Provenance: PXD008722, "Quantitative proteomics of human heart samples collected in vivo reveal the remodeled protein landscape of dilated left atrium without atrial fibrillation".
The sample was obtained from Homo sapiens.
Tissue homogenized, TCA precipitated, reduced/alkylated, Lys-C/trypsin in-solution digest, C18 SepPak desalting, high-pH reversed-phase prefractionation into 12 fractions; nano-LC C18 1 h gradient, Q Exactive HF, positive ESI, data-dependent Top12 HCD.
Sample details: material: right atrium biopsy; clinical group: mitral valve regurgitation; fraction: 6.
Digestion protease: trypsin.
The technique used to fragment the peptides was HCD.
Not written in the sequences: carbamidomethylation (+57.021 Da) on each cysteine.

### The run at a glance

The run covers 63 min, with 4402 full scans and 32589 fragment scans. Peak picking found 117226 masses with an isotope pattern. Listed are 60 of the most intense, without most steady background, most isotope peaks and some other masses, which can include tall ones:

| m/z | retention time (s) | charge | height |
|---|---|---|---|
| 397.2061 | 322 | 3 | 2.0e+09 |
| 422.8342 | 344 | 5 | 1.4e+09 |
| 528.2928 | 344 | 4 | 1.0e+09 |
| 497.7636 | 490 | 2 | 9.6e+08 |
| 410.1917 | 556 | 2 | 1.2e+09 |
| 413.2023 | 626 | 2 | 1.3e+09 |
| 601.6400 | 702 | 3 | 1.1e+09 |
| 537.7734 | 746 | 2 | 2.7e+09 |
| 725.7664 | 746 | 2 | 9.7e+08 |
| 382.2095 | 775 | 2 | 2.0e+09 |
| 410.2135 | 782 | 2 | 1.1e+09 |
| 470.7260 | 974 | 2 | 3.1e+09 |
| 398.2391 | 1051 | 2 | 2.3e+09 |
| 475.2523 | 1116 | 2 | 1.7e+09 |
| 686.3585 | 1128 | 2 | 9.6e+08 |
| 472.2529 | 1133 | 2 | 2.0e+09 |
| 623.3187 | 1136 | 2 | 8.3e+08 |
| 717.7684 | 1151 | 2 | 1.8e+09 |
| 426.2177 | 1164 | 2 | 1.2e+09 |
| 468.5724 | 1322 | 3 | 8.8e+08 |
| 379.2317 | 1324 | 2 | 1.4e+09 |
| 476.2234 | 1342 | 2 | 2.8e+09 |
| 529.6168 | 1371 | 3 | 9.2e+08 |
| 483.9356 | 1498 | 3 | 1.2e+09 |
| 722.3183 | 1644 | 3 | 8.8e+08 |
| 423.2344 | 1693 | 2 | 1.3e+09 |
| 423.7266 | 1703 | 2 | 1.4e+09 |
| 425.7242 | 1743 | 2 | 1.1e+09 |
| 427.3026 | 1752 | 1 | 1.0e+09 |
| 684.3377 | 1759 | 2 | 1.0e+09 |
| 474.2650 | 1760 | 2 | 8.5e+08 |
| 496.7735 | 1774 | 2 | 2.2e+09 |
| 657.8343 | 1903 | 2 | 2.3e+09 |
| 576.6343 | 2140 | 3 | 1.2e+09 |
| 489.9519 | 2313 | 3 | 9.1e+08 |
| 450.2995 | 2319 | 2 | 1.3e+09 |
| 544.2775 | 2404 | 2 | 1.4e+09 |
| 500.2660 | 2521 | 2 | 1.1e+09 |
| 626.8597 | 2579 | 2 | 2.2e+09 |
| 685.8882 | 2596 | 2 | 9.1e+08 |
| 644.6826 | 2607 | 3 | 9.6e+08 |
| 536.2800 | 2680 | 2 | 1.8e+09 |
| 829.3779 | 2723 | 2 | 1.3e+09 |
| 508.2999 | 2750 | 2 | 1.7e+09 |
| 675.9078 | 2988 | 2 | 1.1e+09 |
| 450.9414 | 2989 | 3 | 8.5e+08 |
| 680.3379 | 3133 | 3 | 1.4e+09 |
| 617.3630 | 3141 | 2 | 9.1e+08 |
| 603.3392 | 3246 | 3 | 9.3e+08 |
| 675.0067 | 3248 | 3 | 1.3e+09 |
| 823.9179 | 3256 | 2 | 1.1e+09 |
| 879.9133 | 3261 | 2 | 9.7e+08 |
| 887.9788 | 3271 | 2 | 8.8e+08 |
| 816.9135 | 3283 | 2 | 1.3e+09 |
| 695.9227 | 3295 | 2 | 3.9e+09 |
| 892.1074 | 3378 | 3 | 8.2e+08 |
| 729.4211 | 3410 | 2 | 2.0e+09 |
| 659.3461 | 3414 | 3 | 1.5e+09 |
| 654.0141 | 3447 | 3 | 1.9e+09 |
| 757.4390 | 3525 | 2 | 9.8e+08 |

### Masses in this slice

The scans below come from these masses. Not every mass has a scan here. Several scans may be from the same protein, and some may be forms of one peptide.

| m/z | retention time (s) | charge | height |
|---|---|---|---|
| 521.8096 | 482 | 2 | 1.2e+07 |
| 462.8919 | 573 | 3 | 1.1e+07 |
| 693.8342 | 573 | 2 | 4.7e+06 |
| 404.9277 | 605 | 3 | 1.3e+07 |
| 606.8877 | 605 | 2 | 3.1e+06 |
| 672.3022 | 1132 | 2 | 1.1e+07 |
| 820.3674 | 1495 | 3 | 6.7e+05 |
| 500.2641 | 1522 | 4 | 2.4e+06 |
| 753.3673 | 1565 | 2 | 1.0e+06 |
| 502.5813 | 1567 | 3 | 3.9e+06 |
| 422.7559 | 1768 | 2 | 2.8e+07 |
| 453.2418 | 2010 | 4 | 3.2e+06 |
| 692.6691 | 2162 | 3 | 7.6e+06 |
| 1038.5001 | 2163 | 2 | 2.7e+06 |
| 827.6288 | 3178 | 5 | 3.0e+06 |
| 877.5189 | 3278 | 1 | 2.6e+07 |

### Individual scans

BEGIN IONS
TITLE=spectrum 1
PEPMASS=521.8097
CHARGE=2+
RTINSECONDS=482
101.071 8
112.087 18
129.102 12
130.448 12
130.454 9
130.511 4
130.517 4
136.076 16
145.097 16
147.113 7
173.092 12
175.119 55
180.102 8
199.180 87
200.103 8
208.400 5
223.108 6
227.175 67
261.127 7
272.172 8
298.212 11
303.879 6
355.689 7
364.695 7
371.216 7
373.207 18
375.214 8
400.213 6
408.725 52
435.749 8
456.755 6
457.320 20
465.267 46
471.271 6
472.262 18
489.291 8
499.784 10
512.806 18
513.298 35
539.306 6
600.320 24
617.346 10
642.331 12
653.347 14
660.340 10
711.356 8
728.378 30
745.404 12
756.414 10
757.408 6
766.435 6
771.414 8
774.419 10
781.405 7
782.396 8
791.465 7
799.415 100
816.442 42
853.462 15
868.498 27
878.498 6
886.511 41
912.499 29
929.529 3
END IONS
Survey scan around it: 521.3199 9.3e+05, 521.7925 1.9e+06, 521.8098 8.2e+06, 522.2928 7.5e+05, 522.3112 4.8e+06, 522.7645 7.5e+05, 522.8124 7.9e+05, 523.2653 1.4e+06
Ion assignments:
* 175.119 = y1 +R
* 489.291 = y4 +TGR
* 617.346 = y5 +Q
* 745.404 = y6 +Q
* 373.207 = y6²⁺
* 816.442 = y7 +A
* 408.725 = y7²⁺
* 929.529 = y8 +L
* 465.267 = y8²⁺
* 227.175 = b2 +IL
* 298.212 = b3 +A
* 868.498 = b8
* 371.216 = y3-NH3
* 472.262 = y4-NH3
* 600.320 = y5-NH3
* 728.378 = y6-NH3
* 364.695 = y6-NH3²⁺
* 799.415 = y7-NH3
* 400.213 = y7-NH3²⁺
* 912.499 = y8-NH3
* 456.755 = y8-NH3²⁺
* 199.180 = a2
* 512.806 = p-H2O²⁺
* 513.298 = p-NH3²⁺
* 200.103 = internal-AQ
* 101.071 = immonium Q
* 112.087 = immonium R-NH3
Interpretation: ILAQQTGRR
How sure: very strong
Could also be: -
From: sn-1-specific diacylglycerol lipase ABHD11 (ABHD11, Q8NFV4)

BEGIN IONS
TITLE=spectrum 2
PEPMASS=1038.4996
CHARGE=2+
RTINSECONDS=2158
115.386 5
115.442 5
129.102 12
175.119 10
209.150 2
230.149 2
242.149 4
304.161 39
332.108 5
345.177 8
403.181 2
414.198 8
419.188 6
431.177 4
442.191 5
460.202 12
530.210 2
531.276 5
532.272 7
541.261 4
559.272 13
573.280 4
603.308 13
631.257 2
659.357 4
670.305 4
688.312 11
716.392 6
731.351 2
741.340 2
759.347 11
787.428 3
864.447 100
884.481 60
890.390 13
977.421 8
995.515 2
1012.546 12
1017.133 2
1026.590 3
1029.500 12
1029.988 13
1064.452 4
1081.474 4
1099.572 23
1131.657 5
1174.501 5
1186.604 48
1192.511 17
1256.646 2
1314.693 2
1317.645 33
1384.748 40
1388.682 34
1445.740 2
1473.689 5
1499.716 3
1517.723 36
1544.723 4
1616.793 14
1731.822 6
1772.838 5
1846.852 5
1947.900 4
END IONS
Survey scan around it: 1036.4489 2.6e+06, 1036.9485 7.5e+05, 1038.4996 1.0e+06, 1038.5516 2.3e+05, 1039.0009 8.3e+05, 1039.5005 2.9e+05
Ion assignments:
* 175.119 = y1 +R
* 304.161 = y2 +E
* 419.188 = y3 +D
* 532.272 = y4 +L
* 603.308 = y5 +A
* 716.392 = y6 +L
* 787.428 = y7 +A
* 884.481 = y8 +P
* 1012.546 = y9 +Q
* 1099.572 = y10 +S
* 1186.604 = y11 +S
* 1317.645 = y12 +M
* 1388.682 = y13 +A
* 1517.723 = y14 +E
* 1616.793 = y15 +V
* 1731.822 = y16 +D
* 1846.852 = y17 +D
* 1947.900 = y18 +T
* 230.149 = b2 +KT
* 345.177 = b3 +D
* 460.202 = b4 +D
* 559.272 = b5 +V
* 688.312 = b6 +E
* 759.347 = b7 +A
* 890.390 = b8 +M
* 977.421 = b9 +S
* 1064.452 = b10 +S
* 1192.511 = b11 +Q
* 1473.689 = b14 +PAL
* 1544.723 = b15 +A
* 1772.838 = b17 +LD
* 995.515 = y9-NH3
* 1499.716 = y14-H2O
* 442.191 = b4-H2O
* 541.261 = b5-H2O
* 670.305 = b6-H2O
* 741.340 = b7-H2O
* 1174.501 = b11-H2O
* 531.276 = a5
* 731.351 = a7
* 1029.500 = p-H2O²⁺
* 1029.988 = p-NH3²⁺
* 332.108 = internal-TDD
* 431.177 = internal-TDDV
Interpretation: KTDDVEAMSSQPALALDER
How sure: very strong
Could also be: -
From: Microtubule-associated protein 1B (MAP1B, P46821)

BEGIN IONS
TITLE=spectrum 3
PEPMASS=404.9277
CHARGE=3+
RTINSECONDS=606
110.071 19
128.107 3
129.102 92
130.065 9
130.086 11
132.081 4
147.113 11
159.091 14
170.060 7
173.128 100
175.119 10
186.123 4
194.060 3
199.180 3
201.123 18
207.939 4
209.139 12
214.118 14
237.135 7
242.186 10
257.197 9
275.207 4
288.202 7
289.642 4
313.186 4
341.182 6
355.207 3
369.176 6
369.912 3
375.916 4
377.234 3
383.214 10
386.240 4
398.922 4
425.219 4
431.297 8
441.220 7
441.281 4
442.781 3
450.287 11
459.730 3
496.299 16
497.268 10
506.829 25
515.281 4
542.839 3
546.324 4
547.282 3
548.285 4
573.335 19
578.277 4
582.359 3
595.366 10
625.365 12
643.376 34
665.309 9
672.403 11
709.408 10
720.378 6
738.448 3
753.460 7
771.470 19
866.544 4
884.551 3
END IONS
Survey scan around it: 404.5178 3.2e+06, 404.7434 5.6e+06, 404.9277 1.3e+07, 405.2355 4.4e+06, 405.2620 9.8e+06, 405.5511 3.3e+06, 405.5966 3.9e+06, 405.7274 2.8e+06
Ion assignments:
* 147.113 = y1 +K
* 275.207 = y2 +K
* 431.297 = y4 +GV
* 546.324 = y5 +D
* 643.376 = y6 +P
* 771.470 = y7 +K
* 386.240 = y7²⁺
* 450.287 = y8²⁺ +K
* 506.829 = y9²⁺ +L
* 375.916 = y10³⁺ +L
* 201.123 = b2 +SL
* 129.102 = y1-H2O
* 130.086 = y1-NH3
* 257.197 = y2-H2O
* 625.365 = y6-H2O
* 313.186 = y6-H2O²⁺
* 753.460 = y7-H2O
* 377.234 = y7-H2O²⁺
* 441.281 = y8-H2O²⁺
* 173.128 = a2
* 398.922 = p-H2O³⁺
* 242.186 = internal-LK
* 341.182 = internal-KPD
* 369.176 = internal-PDGV
* 497.268 = internal-PDGVK
Interpretation: SLLKKPDGVKK
How sure: very strong
Could also be: -
From: a variant or close relative of Calcium/calmodulin-dependent protein kinase type II subunit delta (CAMK2D, Q13557)

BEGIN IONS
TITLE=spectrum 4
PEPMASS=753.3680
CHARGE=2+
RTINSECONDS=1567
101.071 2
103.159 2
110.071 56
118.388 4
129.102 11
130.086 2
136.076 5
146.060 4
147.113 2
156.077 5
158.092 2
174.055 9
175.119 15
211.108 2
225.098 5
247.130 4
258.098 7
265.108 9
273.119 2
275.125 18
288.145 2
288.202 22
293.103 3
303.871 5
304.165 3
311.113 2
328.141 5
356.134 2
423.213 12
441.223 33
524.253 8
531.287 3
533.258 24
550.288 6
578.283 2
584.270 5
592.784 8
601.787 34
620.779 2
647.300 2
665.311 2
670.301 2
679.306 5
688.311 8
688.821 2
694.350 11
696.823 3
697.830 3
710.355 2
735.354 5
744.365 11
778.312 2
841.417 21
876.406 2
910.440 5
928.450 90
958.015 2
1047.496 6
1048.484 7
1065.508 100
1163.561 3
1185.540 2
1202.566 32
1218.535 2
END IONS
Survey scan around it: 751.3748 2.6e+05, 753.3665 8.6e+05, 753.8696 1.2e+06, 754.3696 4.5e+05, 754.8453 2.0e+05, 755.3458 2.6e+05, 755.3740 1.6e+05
Ion assignments:
* 175.119 = y1 +R
* 288.202 = y2 +L
* 531.287 = y4 +NE
* 694.350 = y5 +Y
* 841.417 = y6 +F
* 928.450 = y7 +S
* 1065.508 = y8 +H
* 533.258 = y8²⁺
* 1202.566 = y9 +H
* 601.787 = y9²⁺
* 696.823 = y10²⁺ +W[+3.9949]
* 304.165 = b2 +IW[+3.9949]
* 441.223 = b3 +H
* 578.283 = b4 +H
* 665.311 = b5 +S
* 1218.535 = b9
* 158.092 = y1-NH3
* 910.440 = y7-H2O
* 1047.496 = y8-H2O
* 1048.484 = y8-NH3
* 524.253 = y8-H2O²⁺
* 1185.540 = y9-NH3
* 592.784 = y9-H2O²⁺
* 688.311 = y10-NH3²⁺
* 423.213 = b3-H2O
* 647.300 = b5-H2O
* 550.288 = a4
* 744.365 = p-H2O²⁺
* 225.098 = internal-HS
* 247.130 = internal-HH-CO
* 275.125 = internal-HH
* 328.141 = internal-W[+3.9949]H
* 110.071 = immonium H
* 136.076 = immonium Y
Interpretation: IW[+3.9949]HHSFYNELR
How sure: strong
Could also be: -
From: Actin, aortic smooth muscle (ACTA2, P62736) (or a close relative)

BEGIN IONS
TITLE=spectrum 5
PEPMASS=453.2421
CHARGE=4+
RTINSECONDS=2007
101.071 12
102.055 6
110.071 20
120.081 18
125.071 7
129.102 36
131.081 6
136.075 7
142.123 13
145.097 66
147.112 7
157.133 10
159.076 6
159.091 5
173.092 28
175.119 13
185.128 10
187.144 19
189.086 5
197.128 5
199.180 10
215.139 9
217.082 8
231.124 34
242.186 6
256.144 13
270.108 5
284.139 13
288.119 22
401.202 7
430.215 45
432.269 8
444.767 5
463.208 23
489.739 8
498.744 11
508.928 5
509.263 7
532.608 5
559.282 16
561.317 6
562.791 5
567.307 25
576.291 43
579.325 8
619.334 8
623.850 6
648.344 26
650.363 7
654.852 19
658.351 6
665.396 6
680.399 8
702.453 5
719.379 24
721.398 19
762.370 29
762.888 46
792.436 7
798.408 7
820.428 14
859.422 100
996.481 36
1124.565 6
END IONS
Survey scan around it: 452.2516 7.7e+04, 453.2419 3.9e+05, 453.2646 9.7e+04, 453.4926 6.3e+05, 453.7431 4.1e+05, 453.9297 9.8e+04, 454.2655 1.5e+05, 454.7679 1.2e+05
Ion assignments:
* 175.119 = y1 +R
* 463.208 = y3 +CQ
* 576.291 = y4 +I
* 762.370 = y5 +W
* 859.422 = y6 +P
* 430.215 = y6²⁺
* 996.481 = y7 +H
* 498.744 = y7²⁺
* 562.791 = y8²⁺ +K
* 619.334 = y9²⁺ +L
* 654.852 = y10²⁺ +A
* 719.379 = y11²⁺ +E
* 762.888 = y12²⁺ +S
* 508.928 = y12³⁺
* 798.408 = y13²⁺ +A
* 532.608 = y13³⁺
* 215.139 = b2 +IT
* 197.128 = b2-H2O
* 187.144 = a2
* 131.081 = internal-AS-CO
* 145.097 = internal-TA-CO
* 157.133 = internal-AL-CO
* 159.076 = internal-AS
* 173.092 = internal-TA
* 185.128 = internal-AL
* 189.086 = internal-SE-CO
* 217.082 = internal-SE
* 242.186 = internal-LK
* 256.144 = internal-PW-CO
* 270.108 = internal-ASE-H2O
* 284.139 = internal-PW
* 288.119 = internal-ASE
* 401.202 = internal-SEAL
* 101.071 = immonium Q
* 102.055 = immonium E
* 110.071 = immonium H
* 159.091 = immonium W
* 509.263 = y12³⁺ 13C
Interpretation: ITASEALKHPWICQR
How sure: very strong
Could also be: -
From: Calcium/calmodulin-dependent protein kinase type II subunit delta (CAMK2D, Q13557)

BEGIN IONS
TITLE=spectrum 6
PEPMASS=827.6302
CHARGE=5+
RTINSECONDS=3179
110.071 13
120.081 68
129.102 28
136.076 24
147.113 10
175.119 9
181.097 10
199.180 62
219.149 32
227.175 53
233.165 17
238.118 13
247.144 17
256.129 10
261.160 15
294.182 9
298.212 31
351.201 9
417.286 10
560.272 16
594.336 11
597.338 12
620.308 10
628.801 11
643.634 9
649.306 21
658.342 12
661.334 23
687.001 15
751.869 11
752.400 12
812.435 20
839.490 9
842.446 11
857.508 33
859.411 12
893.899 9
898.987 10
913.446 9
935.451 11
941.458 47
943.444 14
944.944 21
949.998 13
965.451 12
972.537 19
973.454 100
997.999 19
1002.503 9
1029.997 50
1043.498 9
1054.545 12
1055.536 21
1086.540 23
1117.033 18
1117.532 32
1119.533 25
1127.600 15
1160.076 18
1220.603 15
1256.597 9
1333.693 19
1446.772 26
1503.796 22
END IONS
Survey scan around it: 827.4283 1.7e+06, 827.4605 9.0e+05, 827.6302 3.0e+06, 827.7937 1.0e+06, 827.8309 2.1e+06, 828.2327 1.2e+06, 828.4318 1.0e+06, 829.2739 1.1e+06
Ion assignments:
* 175.119 = y1 +R
* 661.334 = y5
* 935.451 = y7 +HH
* 1119.533 = y9 +PS
* 560.272 = y9²⁺
* 1256.597 = y10 +H
* 628.801 = y10²⁺
* 751.869 = y12²⁺ +FV
* 859.411 = y14²⁺ +SQ
* 944.944 = y16²⁺ +GN
* 973.454 = y17²⁺ +G
* 649.306 = y17³⁺
* 1029.997 = y18²⁺ +L
* 687.001 = y18³⁺
* 1086.540 = y19²⁺ +L
* 1160.076 = y20²⁺ +F
* 227.175 = b2 +IL
* 298.212 = b3 +A
* 1333.693 = b11
* 1446.772 = b12 +L
* 1503.796 = b13 +G
* 752.400 = b13²⁺
* 597.338 = y5-CH4SO
* 1055.536 = y9-CH4SO
* 941.458 = y17-CH4SO²⁺
* 997.999 = y18-CH4SO²⁺
* 1054.545 = y19-CH4SO²⁺
* 658.342 = b11-H2O²⁺
* 842.446 = b15-H2O²⁺
* 898.987 = b16-H2O²⁺
* 199.180 = a2
* 219.149 = internal-FV-CO
* 233.165 = internal-LF-CO
* 238.118 = internal-GPT-H2O
* 247.144 = internal-FV
* 256.129 = internal-GPT
* 261.160 = internal-LF
* 110.071 = immonium H
* 120.081 = immonium F
* 136.076 = immonium Y
Interpretation: ILAFPQRQESYLGPTLFLLGGNSQFVHPSHHPEIM[+15.9949]R picked at isotope +1
How sure: strong
Could also be: -
From: sn-1-specific diacylglycerol lipase ABHD11 (ABHD11, Q8NFV4)

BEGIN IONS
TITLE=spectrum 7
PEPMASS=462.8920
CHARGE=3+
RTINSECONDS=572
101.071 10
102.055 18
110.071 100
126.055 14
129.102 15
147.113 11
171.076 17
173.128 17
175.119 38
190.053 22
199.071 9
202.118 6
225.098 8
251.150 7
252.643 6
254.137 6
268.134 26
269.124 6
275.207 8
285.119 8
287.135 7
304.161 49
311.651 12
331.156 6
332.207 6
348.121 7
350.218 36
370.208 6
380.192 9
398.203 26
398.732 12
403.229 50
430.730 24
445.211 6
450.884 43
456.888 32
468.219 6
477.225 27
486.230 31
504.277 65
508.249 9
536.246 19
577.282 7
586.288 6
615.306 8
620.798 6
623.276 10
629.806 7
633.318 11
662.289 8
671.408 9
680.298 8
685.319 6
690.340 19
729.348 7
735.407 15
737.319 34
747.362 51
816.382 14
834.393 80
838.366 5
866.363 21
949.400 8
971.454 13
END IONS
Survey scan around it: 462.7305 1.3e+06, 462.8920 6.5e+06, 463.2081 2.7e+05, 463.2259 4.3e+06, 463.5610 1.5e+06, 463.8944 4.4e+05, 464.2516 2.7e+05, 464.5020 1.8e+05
Ion assignments:
* 175.119 = y1 +R
* 304.161 = y2 +E
* 403.229 = y3 +V
* 202.118 = y3²⁺
* 504.277 = y4 +T
* 252.643 = y4²⁺
* 633.318 = y5 +E
* 690.340 = y6 +G
* 747.362 = y7 +G
* 834.393 = y8 +S
* 971.454 = y9 +H
* 486.230 = y9²⁺
* 586.288 = y11²⁺ +SI
* 629.806 = y12²⁺ +S
* 287.135 = y2-NH3
* 615.306 = y5-H2O
* 729.348 = y7-H2O
* 816.382 = y8-H2O
* 477.225 = y9-H2O²⁺
* 577.282 = y11-H2O²⁺
* 620.798 = y12-H2O²⁺
* 199.071 = b2-NH3
* 285.119 = b3-H2O
* 398.203 = b4-H2O
* 536.246 = b5-NH3
* 268.134 = b5-H2O²⁺
* 623.276 = b6-NH3
* 311.651 = b6-H2O²⁺
* 680.298 = b7-NH3
* 737.319 = b8-NH3
* 866.363 = b9-NH3
* 101.071 = a1
* 456.888 = p-H2O³⁺
* 225.098 = internal-HS
* 251.150 = internal-IH
* 102.055 = immonium E
* 110.071 = immonium H
Interpretation: QSSIHSGGETVER
How sure: very strong
Could also be: -
From: Isoform 6 of Titin (TTN, Q8WZ42-6)

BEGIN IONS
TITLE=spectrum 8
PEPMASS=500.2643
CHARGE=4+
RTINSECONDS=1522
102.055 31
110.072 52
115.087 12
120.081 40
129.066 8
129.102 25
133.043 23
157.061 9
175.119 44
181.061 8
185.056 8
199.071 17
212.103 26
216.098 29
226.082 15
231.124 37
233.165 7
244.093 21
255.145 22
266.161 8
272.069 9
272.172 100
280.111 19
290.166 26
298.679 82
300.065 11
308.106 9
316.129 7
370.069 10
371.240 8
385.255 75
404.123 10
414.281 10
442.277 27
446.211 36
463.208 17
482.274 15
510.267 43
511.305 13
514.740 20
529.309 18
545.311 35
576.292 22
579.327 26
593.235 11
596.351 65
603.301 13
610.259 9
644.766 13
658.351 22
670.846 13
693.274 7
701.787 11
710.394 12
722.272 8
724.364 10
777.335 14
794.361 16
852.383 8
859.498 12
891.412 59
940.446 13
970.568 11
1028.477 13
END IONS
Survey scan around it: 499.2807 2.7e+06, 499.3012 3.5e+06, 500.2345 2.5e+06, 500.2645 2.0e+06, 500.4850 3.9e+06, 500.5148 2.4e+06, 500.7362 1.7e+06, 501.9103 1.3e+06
Compared with scan 5, this peptide measures about 188.09 Da heavier. Recurring here: that scan's y1, y3 and y4.
Ion assignments:
* 175.119 = y1 +R
* 463.208 = y3 +CQ
* 576.292 = y4 +I
* 794.361 = y5 +W[+31.9898]
* 891.412 = y6 +P
* 446.211 = y6²⁺
* 1028.477 = y7 +H
* 514.740 = y7²⁺
* 670.846 = y10²⁺ +ALK
* 371.240 = b3 +RIT
* 442.277 = b4 +A
* 529.309 = b5 +S
* 658.351 = b6 +E
* 970.568 = b9 +ALK
* 777.335 = y5-NH3
* 545.311 = b10-H2O²⁺
* 414.281 = a4
* 102.055 = immonium E
* 110.072 = immonium H
* 133.043 = immonium C(cam)
Interpretation: RITASEALKHPW[+31.9898]ICQR
How sure: strong
Could also be: -
From: Calcium/calmodulin-dependent protein kinase type II subunit delta (CAMK2D, Q13557)

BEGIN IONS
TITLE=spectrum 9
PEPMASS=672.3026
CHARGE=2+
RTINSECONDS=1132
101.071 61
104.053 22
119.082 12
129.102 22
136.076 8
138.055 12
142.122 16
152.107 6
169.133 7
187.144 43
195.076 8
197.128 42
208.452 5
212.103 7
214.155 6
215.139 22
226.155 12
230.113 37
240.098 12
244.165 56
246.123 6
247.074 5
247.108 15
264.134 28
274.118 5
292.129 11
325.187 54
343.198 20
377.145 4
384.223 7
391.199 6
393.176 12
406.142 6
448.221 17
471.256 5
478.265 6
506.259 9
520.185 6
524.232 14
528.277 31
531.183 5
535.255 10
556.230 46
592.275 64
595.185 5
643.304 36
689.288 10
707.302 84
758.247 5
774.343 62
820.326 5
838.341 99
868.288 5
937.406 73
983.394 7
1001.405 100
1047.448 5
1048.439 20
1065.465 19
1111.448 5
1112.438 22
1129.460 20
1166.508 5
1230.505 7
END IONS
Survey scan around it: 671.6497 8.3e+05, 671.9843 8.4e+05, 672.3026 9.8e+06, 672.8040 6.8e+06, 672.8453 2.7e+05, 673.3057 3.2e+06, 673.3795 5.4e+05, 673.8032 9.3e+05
Ion assignments:
* 244.165 = y2 +PK
* 391.199 = y3 +M[+15.9949]
* 448.221 = y4 +G
* 535.255 = y5 +S
* 592.275 = y6 +G
* 707.302 = y7 +D
* 838.341 = y8 +M
* 1001.405 = y9 +Y
* 1129.460 = y10 +Q
* 1230.505 = y11 +T
* 215.139 = b2 +LT
* 343.198 = b3 +Q
* 506.259 = b4 +Y
* 129.102 = y1-H2O
* 226.155 = y2-H2O
* 384.223 = y4-CH4SO
* 471.256 = y5-CH4SO
* 528.277 = y6-CH4SO
* 643.304 = y7-CH4SO
* 689.288 = y7-H2O
* 774.343 = y8-CH4SO
* 820.326 = y8-H2O
* 937.406 = y9-CH4SO
* 983.394 = y9-H2O
* 1065.465 = y10-CH4SO
* 1111.448 = y10-H2O
* 1112.438 = y10-NH3
* 556.230 = y10-H2O²⁺
* 1166.508 = y11-CH4SO
* 197.128 = b2-H2O
* 325.187 = b3-H2O
* 187.144 = a2
* 478.265 = a4
* 212.103 = internal-TQ-H2O
* 230.113 = internal-TQ
* 247.074 = internal-MD
* 264.134 = internal-QY-CO
* 292.129 = internal-QY
* 393.176 = internal-TQY
* 101.071 = immonium Q
* 104.053 = immonium M
* 136.076 = immonium Y
Interpretation: LTQYMDGSGM[+15.9949]PK
How sure: very strong
Could also be: -
From: Calcium/calmodulin-dependent protein kinase type II subunit delta (CAMK2D, Q13557)

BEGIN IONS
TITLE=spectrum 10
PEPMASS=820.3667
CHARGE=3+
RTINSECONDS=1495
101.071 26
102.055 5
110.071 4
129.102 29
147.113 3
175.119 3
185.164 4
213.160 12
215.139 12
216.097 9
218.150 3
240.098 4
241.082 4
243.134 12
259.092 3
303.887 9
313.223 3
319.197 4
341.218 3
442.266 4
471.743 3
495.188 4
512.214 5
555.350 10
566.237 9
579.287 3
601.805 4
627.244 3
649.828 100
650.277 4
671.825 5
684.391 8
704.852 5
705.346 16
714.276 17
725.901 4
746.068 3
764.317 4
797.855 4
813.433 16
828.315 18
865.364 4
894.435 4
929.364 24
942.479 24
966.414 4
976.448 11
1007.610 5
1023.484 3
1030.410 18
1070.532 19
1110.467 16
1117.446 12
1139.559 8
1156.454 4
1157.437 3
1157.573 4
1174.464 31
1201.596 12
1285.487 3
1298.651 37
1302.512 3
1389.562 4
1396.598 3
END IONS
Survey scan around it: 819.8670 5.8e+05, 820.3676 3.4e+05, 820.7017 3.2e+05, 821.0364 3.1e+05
Ion assignments:
* 147.113 = y1 +K
* 512.214 = y3 +W[+31.9898]M[+15.9949]
* 627.244 = y4 +D
* 714.276 = y5 +S
* 828.315 = y6 +N
* 929.364 = y7 +T
* 1030.410 = y8 +T
* 1117.446 = y9 +S
* 1174.464 = y10 +G
* 1302.512 = y11 +Q
* 1389.562 = y12 +S
* 313.223 = b3 +KIA
* 442.266 = b4 +E
* 555.350 = b5 +L
* 684.391 = b6 +E
* 813.433 = b7 +E
* 942.479 = b8 +E
* 471.743 = b8²⁺
* 1070.532 = b9 +Q
* 1157.573 = b10 +S
* 579.287 = b10²⁺
* 671.825 = b12²⁺ +QG
* 129.102 = y1-H2O
* 495.188 = y3-NH3
* 650.277 = y5-CH4SO
* 764.317 = y6-CH4SO
* 865.364 = y7-CH4SO
* 966.414 = y8-CH4SO
* 1110.467 = y10-CH4SO
* 1156.454 = y10-H2O
* 1157.437 = y10-NH3
* 1285.487 = y11-NH3
* 1139.559 = b10-H2O
* 101.071 = immonium Q
* 102.055 = immonium E
Interpretation: KIAELEEEQSQGSTTNSDW[+31.9898]M[+15.9949]K
How sure: strong
Could also be: -
From: Microtubule-associated protein 1B (MAP1B, P46821)

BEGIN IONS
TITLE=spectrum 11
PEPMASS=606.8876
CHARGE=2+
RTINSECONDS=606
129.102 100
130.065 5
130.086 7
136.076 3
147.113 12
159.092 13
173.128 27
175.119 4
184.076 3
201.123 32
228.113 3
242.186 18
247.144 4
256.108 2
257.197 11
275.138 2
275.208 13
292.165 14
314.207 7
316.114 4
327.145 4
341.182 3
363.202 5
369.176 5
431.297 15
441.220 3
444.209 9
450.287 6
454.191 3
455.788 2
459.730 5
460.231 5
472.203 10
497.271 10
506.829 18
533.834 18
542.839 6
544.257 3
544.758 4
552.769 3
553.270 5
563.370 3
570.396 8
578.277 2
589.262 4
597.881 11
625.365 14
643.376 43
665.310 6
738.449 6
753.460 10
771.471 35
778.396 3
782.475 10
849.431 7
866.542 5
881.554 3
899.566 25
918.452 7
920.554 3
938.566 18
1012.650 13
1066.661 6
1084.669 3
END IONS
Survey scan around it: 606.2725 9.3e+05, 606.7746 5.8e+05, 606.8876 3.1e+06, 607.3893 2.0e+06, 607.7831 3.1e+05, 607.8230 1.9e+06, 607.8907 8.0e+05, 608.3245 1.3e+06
Same neutral mass as scan 3, at another charge and at about the same time. The peaks in common include scan 3's b2, y1, y2, y4, y6, y7, y8²⁺ and y9²⁺.
Ion assignments:
* 147.113 = y1 +K
* 275.208 = y2 +K
* 431.297 = y4 +GV
* 643.376 = y6 +PD
* 771.471 = y7 +K
* 899.566 = y8 +K
* 450.287 = y8²⁺
* 1012.650 = y9 +L
* 506.829 = y9²⁺
* 563.370 = y10²⁺ +L
* 201.123 = b2 +SL
* 314.207 = b3 +L
* 570.396 = b5 +KK
* 782.475 = b7 +PD
* 938.566 = b9 +GV
* 1066.661 = b10 +K
* 533.834 = b10²⁺
* 129.102 = y1-H2O
* 130.086 = y1-NH3
* 257.197 = y2-H2O
* 625.365 = y6-H2O
* 753.460 = y7-H2O
* 881.554 = y8-H2O
* 920.554 = b9-H2O
* 173.128 = a2
* 597.881 = p-H2O²⁺
* 242.186 = internal-LK
* 341.182 = internal-KPD
* 369.176 = internal-PDGV
* 497.271 = internal-PDGVK
Interpretation: SLLKKPDGVKK
How sure: very strong
Could also be: -
From: a variant or close relative of Calcium/calmodulin-dependent protein kinase type II subunit delta (CAMK2D, Q13557)

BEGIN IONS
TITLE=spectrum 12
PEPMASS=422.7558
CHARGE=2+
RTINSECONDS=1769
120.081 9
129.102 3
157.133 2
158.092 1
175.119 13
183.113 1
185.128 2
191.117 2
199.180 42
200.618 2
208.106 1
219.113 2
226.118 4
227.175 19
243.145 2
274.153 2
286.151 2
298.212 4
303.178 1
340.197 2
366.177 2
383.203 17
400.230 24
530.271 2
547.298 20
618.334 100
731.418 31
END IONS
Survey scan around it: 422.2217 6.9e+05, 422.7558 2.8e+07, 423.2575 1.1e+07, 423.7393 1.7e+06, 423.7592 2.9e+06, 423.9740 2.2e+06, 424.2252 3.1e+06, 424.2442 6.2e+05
Ion assignments:
* 175.119 = y1 +R
* 303.178 = y2 +Q
* 400.230 = y3 +P
* 547.298 = y4 +F
* 274.153 = y4²⁺
* 618.334 = y5 +A
* 731.418 = y6 +L
* 227.175 = b2 +IL
* 298.212 = b3 +A
* 158.092 = y1-NH3
* 286.151 = y2-NH3
* 383.203 = y3-NH3
* 530.271 = y4-NH3
* 199.180 = a2
* 157.133 = internal-LA-CO
* 185.128 = internal-LA
* 191.117 = internal-AF-CO
* 219.113 = internal-AF
* 226.118 = internal-PQ
* 120.081 = immonium F
Interpretation: ILAFPQR
How sure: very strong
Could also be: -
From: sn-1-specific diacylglycerol lipase ABHD11 (ABHD11, Q8NFV4)

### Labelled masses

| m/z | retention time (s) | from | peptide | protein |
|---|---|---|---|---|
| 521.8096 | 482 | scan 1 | ILAQQTGRR | ABHD11 |
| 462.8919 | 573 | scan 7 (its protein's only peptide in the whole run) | QSSIHSGGETVER | TTN (rests on one peptide) |
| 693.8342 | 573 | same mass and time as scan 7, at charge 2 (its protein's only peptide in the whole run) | QSSIHSGGETVER | TTN (rests on one peptide) |
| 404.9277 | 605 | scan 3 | SLLKKPDGVKK | a variant or close relative of CAMK2D |
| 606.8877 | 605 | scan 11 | SLLKKPDGVKK | a variant or close relative of CAMK2D |
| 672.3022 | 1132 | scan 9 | LTQYMDGSGM[+15.9949]PK | CAMK2D |
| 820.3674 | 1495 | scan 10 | KIAELEEEQSQGSTTNSDW[+31.9898]M[+15.9949]K | MAP1B |
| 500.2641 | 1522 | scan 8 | RITASEALKHPW[+31.9898]ICQR | CAMK2D |
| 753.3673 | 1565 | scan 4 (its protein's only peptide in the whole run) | IW[+3.9949]HHSFYNELR | ACTA2 (or a close relative) (rests on one peptide) |
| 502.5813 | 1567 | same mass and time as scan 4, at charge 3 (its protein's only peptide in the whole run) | IW[+3.9949]HHSFYNELR | ACTA2 (or a close relative) (rests on one peptide) |
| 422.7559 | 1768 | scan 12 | ILAFPQR | ABHD11 |
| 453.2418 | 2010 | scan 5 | ITASEALKHPWICQR | CAMK2D |
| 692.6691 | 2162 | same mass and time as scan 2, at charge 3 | KTDDVEAMSSQPALALDER | MAP1B |
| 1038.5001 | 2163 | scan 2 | KTDDVEAMSSQPALALDER | MAP1B |
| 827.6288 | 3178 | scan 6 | ILAFPQRQESYLGPTLFLLGGNSQFVHPSHHPEIM[+15.9949]R picked at isotope +1 | ABHD11 |
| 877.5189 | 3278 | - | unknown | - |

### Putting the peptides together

- Scans 1, 6 and 12: 3 peptides of sn-1-specific diacylglycerol lipase ABHD11 (ABHD11, Q8NFV4). These scans cover residues 79-87 and 237-272 of its 306 residues.
- Scans 2 and 10: 2 peptides of Microtubule-associated protein 1B (MAP1B, P46821). These scans cover residues 327-347 and 1477-1495 of its 2468 residues.
- Scans 3, 5, 8, 9 and 11: 4 peptides of Calcium/calmodulin-dependent protein kinase type II subunit delta (CAMK2D, Q13557) or of its close relatives.